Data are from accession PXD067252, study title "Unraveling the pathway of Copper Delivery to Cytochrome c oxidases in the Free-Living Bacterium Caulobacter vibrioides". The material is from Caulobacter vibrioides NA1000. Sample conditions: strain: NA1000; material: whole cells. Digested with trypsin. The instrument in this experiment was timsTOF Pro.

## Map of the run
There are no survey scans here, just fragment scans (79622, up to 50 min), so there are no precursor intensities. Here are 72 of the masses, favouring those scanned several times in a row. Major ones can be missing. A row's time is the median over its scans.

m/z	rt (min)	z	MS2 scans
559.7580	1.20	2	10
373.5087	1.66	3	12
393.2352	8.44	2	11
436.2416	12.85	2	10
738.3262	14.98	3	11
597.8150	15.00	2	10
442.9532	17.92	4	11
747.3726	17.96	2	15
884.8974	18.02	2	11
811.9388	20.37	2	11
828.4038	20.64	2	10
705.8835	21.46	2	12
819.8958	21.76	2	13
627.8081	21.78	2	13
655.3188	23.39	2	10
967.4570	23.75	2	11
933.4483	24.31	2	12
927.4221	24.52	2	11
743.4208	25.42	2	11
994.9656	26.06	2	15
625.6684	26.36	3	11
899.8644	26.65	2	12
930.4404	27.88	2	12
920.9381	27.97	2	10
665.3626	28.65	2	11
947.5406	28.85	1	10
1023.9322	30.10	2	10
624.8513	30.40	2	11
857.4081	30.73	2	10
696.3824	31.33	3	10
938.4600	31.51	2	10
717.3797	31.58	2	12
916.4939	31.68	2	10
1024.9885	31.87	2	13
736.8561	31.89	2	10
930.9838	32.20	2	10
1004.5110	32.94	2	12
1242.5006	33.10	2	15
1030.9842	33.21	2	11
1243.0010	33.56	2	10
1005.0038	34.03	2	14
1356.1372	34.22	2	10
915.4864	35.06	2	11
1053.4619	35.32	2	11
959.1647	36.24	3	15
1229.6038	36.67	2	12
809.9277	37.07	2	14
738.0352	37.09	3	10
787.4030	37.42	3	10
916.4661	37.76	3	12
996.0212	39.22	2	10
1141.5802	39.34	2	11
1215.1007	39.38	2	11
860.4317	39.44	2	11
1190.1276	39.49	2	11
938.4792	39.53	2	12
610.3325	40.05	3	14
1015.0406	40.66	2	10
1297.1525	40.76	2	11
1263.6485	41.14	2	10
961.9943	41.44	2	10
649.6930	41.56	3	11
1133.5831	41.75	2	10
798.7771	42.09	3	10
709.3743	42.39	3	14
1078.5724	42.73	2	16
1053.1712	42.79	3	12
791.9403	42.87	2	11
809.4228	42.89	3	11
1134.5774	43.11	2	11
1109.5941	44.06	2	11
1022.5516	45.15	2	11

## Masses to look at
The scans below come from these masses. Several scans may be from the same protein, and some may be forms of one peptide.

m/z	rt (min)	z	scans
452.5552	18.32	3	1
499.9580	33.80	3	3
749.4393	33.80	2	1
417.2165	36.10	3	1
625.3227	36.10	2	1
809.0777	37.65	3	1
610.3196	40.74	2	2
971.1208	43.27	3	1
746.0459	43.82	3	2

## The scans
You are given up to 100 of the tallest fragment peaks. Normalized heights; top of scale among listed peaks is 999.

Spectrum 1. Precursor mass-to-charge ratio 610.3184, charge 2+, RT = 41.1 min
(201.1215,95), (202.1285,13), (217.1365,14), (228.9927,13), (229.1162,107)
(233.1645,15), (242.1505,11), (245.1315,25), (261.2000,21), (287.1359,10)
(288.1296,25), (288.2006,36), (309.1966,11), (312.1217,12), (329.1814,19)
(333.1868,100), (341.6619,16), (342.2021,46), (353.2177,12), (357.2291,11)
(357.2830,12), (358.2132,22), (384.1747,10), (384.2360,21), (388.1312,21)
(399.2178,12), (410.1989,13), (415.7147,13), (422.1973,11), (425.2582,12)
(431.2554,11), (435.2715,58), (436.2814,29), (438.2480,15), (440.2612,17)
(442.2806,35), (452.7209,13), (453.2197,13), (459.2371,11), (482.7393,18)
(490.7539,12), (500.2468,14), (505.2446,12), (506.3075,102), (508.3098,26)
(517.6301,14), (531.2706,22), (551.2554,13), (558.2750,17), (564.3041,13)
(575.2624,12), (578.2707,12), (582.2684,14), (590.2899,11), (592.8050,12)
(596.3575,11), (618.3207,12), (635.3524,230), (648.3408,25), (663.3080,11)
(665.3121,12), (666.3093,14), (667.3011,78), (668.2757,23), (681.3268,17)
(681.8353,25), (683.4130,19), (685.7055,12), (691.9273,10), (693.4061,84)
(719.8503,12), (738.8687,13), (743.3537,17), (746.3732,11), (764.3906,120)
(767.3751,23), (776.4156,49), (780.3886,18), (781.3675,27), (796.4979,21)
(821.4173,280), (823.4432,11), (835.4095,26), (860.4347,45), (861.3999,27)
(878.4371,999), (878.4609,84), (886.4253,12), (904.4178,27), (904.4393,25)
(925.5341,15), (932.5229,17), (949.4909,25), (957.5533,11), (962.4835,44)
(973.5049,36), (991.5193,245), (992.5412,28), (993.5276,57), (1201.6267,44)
Call: DLLGGEEAFLR
Confidence in the match: secure, 99%
Alternative assignments: n/a
Protein: TetR-family transcriptional regulator (CCNA_02287, A0A0H3CA16)
Fragment assignments: y(2) (288.2006); y(3) (435.2715); y(4) (506.3075); y(5) (635.3524); y(6) (764.3906); y(7) (821.4173); y(8) (878.4371); y(9) (991.5193); b(2) (229.1162); b(3) (342.2021); b(4) (399.2178); y(5)-NH3 (618.3207); y(6)-H2O (746.3732); y(8)-H2O (860.4347); y(8)-NH3 (861.3999); y(9)-H2O (973.5049); a(2) (201.1215)

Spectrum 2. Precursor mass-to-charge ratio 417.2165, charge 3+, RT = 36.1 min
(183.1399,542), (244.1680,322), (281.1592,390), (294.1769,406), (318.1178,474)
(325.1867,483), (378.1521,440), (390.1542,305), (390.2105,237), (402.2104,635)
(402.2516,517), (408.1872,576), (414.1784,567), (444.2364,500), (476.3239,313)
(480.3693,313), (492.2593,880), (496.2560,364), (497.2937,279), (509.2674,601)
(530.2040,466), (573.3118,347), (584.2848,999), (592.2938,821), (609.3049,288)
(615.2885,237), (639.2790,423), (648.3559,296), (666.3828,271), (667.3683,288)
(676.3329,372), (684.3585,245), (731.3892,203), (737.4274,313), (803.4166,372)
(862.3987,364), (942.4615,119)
Call: AVFEHLGMFAK
Confidence in the match: probable, 85%
Alternative assignments: n/a
Protein: TetR-family transcriptional regulator (CCNA_02287, A0A0H3CA16)
Fragment assignments: y(4) (496.2560); y(7) (803.4166); y(7)^2 (402.2104); b(5) (584.2848)

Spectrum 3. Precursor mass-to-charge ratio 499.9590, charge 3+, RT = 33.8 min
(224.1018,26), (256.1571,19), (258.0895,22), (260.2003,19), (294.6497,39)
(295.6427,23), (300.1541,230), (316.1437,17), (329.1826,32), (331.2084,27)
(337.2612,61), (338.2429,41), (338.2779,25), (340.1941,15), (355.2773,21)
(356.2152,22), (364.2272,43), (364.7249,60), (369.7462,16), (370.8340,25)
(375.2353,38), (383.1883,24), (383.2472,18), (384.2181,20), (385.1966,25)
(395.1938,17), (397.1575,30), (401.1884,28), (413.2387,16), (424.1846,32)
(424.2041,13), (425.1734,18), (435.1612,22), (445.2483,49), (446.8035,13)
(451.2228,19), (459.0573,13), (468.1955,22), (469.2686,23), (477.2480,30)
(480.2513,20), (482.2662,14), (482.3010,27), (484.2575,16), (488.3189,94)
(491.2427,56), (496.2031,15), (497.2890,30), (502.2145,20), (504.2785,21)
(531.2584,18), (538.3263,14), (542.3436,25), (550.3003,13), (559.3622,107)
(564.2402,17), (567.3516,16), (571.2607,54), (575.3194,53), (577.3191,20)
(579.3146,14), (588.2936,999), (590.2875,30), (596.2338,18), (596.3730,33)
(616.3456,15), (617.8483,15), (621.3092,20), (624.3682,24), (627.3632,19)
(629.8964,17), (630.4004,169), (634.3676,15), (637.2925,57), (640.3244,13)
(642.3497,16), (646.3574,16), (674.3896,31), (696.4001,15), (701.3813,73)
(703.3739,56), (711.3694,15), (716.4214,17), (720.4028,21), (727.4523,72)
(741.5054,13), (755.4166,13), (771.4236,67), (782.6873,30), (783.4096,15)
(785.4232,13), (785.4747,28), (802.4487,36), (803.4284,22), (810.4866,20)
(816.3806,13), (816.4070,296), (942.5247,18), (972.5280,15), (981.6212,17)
Call: KILETEGPAALSLR
Confidence in the match: probable, 90%
Alternative assignments: n/a
Protein: TetR-family transcriptional regulator (CCNA_02287, A0A0H3CA16)
Fragment assignments: y(3) (375.2353); y(4) (488.3189); y(5) (559.3622); y(6) (630.4004); y(7) (727.4523); y(7)^2 (364.2272); b(3) (355.2773); b(7) (771.4236); y(8)-NH3^2 (384.2181); b(3)-H2O (337.2612); b(3)-NH3 (338.2429); b(5)-H2O (567.3516); b(6)-H2O (696.4001)
Likely co-fragmented peptide: ALDIPC[+57.0215]VGR, charge 2, m/z 500.77; its peaks: b(3) (300.1541); y(3) (331.2084); b(4) (413.2387); y(4) (491.2427); y(5) (588.2936); y(6) (701.3813); y(7) (816.4070)

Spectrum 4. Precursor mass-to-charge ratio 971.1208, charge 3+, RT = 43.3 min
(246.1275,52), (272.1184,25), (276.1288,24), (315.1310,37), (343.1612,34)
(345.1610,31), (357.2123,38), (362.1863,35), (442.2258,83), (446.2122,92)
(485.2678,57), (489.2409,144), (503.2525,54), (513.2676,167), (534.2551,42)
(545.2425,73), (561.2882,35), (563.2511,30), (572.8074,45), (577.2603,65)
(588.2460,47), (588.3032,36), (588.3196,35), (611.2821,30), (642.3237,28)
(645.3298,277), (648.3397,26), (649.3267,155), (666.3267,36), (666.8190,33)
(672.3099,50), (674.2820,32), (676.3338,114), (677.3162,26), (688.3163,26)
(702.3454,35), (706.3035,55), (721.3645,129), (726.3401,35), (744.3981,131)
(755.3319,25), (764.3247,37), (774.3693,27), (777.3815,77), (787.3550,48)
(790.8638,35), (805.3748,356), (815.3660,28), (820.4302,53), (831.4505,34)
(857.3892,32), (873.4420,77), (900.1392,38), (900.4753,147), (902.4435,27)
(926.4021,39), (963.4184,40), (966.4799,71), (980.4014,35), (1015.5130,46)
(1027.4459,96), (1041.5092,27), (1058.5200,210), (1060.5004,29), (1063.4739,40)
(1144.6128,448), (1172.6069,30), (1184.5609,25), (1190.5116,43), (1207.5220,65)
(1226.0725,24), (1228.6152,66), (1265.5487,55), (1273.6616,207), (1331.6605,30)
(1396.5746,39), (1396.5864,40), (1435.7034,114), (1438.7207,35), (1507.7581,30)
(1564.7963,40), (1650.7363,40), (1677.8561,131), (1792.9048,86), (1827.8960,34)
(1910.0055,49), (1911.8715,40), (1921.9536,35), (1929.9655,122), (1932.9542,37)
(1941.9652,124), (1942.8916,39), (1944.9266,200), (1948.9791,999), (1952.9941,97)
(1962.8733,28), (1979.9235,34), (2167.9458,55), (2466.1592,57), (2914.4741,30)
Call: C[+57.0215]LATPEGQSTYGMIAC[+57.0215]IGQEVGVQDAR
Confidence in the match: secure, 99%
Alternative assignments: n/a
Protein: Lysozyme inhibitor LprI-like N-terminal domain-containing protein (CC_2991, Q9A452)
Fragment assignments: y(4) (489.2409); y(5) (588.3032); y(6) (645.3298); y(7) (744.3981); y(8) (873.4420); y(10) (1058.5200); y(12) (1331.6605); y(12)^2 (666.3267); y(23) (2466.1592); b(3) (345.1610); b(4) (446.2122); b(6) (672.3099); b(8) (857.3892); b(12) (1265.5487); b(13) (1396.5864); b(20) (2167.9458); y(10)-NH3 (1041.5092); b(9)-H2O (926.4021); b(10)-H2O (1027.4459); b(11)-H2O (1190.5116); a(2) (246.1275); int. EGQ (315.1310); int. VQD (343.1612)

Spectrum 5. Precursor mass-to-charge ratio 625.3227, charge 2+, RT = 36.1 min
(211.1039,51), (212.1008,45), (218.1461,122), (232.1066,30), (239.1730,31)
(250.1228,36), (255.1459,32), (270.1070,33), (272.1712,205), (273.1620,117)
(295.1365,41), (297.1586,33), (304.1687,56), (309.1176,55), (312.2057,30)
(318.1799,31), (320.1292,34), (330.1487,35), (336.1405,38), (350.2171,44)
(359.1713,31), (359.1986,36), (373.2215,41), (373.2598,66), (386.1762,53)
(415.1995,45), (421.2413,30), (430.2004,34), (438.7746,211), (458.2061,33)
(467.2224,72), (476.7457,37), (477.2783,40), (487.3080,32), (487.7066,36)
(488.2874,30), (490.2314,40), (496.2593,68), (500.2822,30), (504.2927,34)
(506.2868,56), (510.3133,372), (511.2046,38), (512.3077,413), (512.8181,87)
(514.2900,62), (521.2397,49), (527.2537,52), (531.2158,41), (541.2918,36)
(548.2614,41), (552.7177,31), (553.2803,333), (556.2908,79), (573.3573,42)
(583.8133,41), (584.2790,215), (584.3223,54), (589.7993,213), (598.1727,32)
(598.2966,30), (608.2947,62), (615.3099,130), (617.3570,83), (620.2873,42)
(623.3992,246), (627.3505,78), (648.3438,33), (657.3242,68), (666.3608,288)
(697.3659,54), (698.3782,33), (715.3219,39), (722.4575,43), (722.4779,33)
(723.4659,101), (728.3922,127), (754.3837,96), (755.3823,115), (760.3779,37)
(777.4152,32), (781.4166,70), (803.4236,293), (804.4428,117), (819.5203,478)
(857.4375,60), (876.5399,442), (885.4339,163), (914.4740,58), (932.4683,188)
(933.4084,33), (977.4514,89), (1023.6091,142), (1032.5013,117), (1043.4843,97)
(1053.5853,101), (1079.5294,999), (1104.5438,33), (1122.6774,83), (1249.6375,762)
Same neutral mass as scan 2, in a different charge state and at about the same time. The peaks in common include scan 2's b(5), y(4) and y(7).
Call: AVFEHLGMFAK
Confidence in the match: secure, 99%
Alternative assignments: n/a
Protein: TetR-family transcriptional regulator (CCNA_02287, A0A0H3CA16)
Fragment assignments: y(2) (218.1461); y(4) (496.2593); y(5) (553.2803); y(6) (666.3608); y(7) (803.4236); y(8) (932.4683); y(9) (1079.5294); y(10)^2 (589.7993); b(3) (318.1799); b(5) (584.2790); b(6) (697.3659); b(7) (754.3837); b(8) (885.4339); b(9) (1032.5013); a(8) (857.4375); precursor (1249.6375)

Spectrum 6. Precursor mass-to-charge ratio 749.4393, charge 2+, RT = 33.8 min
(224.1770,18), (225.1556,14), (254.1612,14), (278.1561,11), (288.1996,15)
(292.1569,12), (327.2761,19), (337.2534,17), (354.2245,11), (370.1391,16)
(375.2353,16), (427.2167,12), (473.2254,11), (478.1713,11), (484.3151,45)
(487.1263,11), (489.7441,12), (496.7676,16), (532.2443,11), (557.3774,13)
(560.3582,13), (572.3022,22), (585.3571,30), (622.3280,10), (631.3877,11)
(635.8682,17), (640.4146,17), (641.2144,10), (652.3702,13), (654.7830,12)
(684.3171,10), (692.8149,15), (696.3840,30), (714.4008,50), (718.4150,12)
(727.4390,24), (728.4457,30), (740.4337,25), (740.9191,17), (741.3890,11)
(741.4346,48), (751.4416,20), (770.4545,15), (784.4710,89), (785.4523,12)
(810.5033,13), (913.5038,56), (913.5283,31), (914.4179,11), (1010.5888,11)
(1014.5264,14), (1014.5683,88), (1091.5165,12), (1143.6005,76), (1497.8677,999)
Call: KILETEGPAALSLR
Confidence in the match: secure, 99%
Alternative assignments: n/a
Protein: TetR-family transcriptional regulator (CCNA_02287, A0A0H3CA16)
Fragment assignments: y(2) (288.1996); y(3) (375.2353); y(7) (727.4390); y(8) (784.4710); y(9) (913.5038); y(10) (1014.5683); y(11) (1143.6005); y(11)^2 (572.3022); b(4) (484.3151); b(5) (585.3571); b(6) (714.4008); b(2)-H2O (224.1770); b(2)-NH3 (225.1556); b(3)-H2O (337.2534); b(6)-H2O (696.3840); b(10)-H2O^2 (496.7676); a(3) (327.2761); precursor-H2O^2 (740.4337); precursor-NH3^2 (740.9191); precursor (1497.8677); int. LETE (473.2254)

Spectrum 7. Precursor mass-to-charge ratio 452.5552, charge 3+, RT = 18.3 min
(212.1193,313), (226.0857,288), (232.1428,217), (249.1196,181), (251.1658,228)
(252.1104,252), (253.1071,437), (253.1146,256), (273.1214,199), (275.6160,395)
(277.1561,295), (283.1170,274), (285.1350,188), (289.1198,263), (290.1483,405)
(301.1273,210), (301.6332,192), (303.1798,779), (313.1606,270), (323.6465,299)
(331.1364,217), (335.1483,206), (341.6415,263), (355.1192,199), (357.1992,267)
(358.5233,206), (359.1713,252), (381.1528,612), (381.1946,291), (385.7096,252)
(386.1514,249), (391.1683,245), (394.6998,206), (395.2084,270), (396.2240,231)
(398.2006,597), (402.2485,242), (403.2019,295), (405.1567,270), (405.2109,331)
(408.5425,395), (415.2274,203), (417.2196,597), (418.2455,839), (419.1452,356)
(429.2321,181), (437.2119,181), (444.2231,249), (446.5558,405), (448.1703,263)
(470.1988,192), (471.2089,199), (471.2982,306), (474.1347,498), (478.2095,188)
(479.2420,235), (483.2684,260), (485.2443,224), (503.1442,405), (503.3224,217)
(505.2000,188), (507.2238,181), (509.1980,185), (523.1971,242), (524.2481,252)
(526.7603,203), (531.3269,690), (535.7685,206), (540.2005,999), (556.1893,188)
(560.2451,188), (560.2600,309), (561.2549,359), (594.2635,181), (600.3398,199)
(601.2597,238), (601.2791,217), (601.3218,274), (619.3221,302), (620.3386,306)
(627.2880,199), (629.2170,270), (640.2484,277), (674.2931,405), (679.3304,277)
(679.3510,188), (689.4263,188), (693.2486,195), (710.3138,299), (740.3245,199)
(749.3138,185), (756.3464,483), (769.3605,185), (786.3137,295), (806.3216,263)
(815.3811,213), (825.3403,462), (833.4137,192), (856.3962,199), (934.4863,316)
Call: DGLHTADDLKDR
Confidence in the match: secure, 99%
Alternative assignments: n/a
Protein: Endonuclease (CCNA_00579, A0A0H3C426)
Fragment assignments: y(2) (290.1483); y(3) (418.2455); y(4) (531.3269); y(6)^2 (381.1946); y(9)^2 (535.7685); y(10)^3 (395.2084); b(5) (524.2481); b(7) (710.3138); b(8) (825.3403); y(2)-NH3 (273.1214); y(9)-H2O^2 (526.7603); precursor-H2O^3 (446.5558)

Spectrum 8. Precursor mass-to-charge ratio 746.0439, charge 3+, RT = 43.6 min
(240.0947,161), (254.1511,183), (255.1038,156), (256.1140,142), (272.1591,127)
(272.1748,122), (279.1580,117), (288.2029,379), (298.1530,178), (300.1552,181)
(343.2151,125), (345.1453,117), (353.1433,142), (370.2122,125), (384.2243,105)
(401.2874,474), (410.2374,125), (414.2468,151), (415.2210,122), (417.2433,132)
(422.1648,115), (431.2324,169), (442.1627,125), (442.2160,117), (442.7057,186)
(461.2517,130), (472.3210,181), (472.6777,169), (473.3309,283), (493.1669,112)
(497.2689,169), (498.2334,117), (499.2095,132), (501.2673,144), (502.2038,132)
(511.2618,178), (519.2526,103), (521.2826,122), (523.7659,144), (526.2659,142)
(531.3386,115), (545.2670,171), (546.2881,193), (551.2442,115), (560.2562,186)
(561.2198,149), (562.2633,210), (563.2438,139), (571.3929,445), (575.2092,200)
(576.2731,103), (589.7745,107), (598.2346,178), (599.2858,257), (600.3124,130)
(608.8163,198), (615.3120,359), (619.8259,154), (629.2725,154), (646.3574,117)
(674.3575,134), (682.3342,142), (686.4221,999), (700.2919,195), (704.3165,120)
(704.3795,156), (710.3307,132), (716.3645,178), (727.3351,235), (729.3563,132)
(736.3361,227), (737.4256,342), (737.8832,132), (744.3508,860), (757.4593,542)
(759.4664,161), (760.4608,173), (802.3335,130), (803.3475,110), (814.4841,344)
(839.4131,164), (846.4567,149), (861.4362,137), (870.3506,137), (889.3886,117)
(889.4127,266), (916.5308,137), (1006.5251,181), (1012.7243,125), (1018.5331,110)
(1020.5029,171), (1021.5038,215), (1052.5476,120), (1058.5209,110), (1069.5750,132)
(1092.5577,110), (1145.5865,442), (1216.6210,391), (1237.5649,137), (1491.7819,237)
Call: NASATAVEYLADDTGADVALLR
Confidence in the match: secure, 99%
Alternative assignments: n/a
Protein: Endonuclease (CCNA_00579, A0A0H3C426)
Fragment assignments: y(2) (288.2029); y(3) (401.2874); y(4) (472.3210); y(5) (571.3929); y(6) (686.4221); y(7) (757.4593); y(8) (814.4841); y(11) (1145.5865); y(12) (1216.6210); y(12)^2 (608.8163); b(7) (615.3120); b(8) (744.3508); b(10) (1020.5029); y(14)-H2O^2 (737.8832); y(21)-H2O^2 (1052.5476); b(6)-H2O (498.2334); b(6)-NH3 (499.2095); b(8)-NH3 (727.3351); b(9)-H2O (889.4127); a(8) (716.3645); int. TAV-H2O (254.1511); int. TAV (272.1591); int. AVE (300.1552); b(10) iso1 (1021.5038)

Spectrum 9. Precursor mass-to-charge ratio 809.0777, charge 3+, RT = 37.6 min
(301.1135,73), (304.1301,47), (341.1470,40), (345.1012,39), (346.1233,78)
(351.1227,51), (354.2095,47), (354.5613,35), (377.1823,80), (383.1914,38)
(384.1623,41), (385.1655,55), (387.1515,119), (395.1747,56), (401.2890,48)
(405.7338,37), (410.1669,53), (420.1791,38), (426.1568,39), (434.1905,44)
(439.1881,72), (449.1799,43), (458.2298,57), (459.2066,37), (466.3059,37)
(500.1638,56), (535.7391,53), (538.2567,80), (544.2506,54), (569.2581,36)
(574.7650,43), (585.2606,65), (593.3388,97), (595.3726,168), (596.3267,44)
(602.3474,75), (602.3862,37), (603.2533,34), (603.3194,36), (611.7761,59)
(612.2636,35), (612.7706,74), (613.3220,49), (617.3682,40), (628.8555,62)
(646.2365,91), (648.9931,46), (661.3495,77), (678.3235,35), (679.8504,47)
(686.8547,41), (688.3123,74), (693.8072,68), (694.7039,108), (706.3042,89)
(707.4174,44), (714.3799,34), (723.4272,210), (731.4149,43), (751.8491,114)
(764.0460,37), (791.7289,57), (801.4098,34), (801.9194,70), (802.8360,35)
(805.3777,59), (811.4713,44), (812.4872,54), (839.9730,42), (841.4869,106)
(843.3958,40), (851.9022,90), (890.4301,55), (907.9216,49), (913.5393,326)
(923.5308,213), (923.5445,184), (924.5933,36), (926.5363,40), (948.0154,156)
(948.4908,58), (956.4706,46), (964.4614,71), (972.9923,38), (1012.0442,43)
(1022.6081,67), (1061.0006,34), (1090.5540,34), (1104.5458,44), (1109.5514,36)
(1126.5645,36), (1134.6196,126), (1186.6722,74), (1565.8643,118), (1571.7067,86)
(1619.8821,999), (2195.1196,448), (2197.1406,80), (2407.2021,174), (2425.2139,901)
Call: TEDGQDTLHATAYVLSQGHLIR
Confidence in the match: secure, 99%
Alternative assignments: n/a
Protein: Endonuclease (CCNA_00579, A0A0H3C426)
Fragment assignments: y(3) (401.2890); y(5) (595.3726); y(6) (723.4272); y(7)^2 (405.7338); y(8) (923.5445); y(9) (1022.6081); y(10)^2 (593.3388); y(11)^2 (628.8555); y(14) (1565.8643); y(15)^2 (839.9730); y(17)^2 (948.0154); y(18)^2 (1012.0442); y(20) (2195.1196); b(3) (346.1233); b(6) (646.2365); b(11)^2 (585.2606); b(14)^2 (751.8491); b(16)^2 (851.9022); b(12)-H2O^2 (611.7761); b(12)-NH3^2 (612.2636); b(13)-NH3^2 (693.8072); b(16)-NH3^2 (843.3958); b(20)-NH3^2 (1061.0006); precursor (2425.2139); int. DGQ (301.1135)

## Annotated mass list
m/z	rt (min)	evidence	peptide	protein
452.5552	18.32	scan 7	DGLHTADDLKDR	Endonuclease (A0A0H3C426)
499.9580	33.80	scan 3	KILETEGPAALSLR	TetR-family transcriptional regulator (A0A0H3CA16)
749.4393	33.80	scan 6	KILETEGPAALSLR	TetR-family transcriptional regulator (A0A0H3CA16)
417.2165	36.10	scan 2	AVFEHLGMFAK	TetR-family transcriptional regulator (A0A0H3CA16)
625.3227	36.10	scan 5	AVFEHLGMFAK	TetR-family transcriptional regulator (A0A0H3CA16)
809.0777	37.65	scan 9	TEDGQDTLHATAYVLSQGHLIR	Endonuclease (A0A0H3C426)
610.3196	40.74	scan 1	DLLGGEEAFLR	TetR-family transcriptional regulator (A0A0H3CA16)
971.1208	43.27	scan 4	C[+57.0215]LATPEGQSTYGMIAC[+57.0215]IGQEVGVQDAR	Lysozyme inhibitor LprI-like N-terminal domain-containing protein (Q9A452)
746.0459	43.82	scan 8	NASATAVEYLADDTGADVALLR	Endonuclease (A0A0H3C426)

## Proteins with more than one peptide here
- Scans 1, 2, 3, 5 and 6: 3 peptides of TetR-family transcriptional regulator (CCNA_02287, A0A0H3CA16). These scans cover residues 26-39 and 181-202 of its 209 residues.
- Scans 7, 8 and 9: 3 peptides of Endonuclease (CCNA_00579, A0A0H3C426). These scans cover residues 128-149, 291-302 and 503-524 of its 599 residues.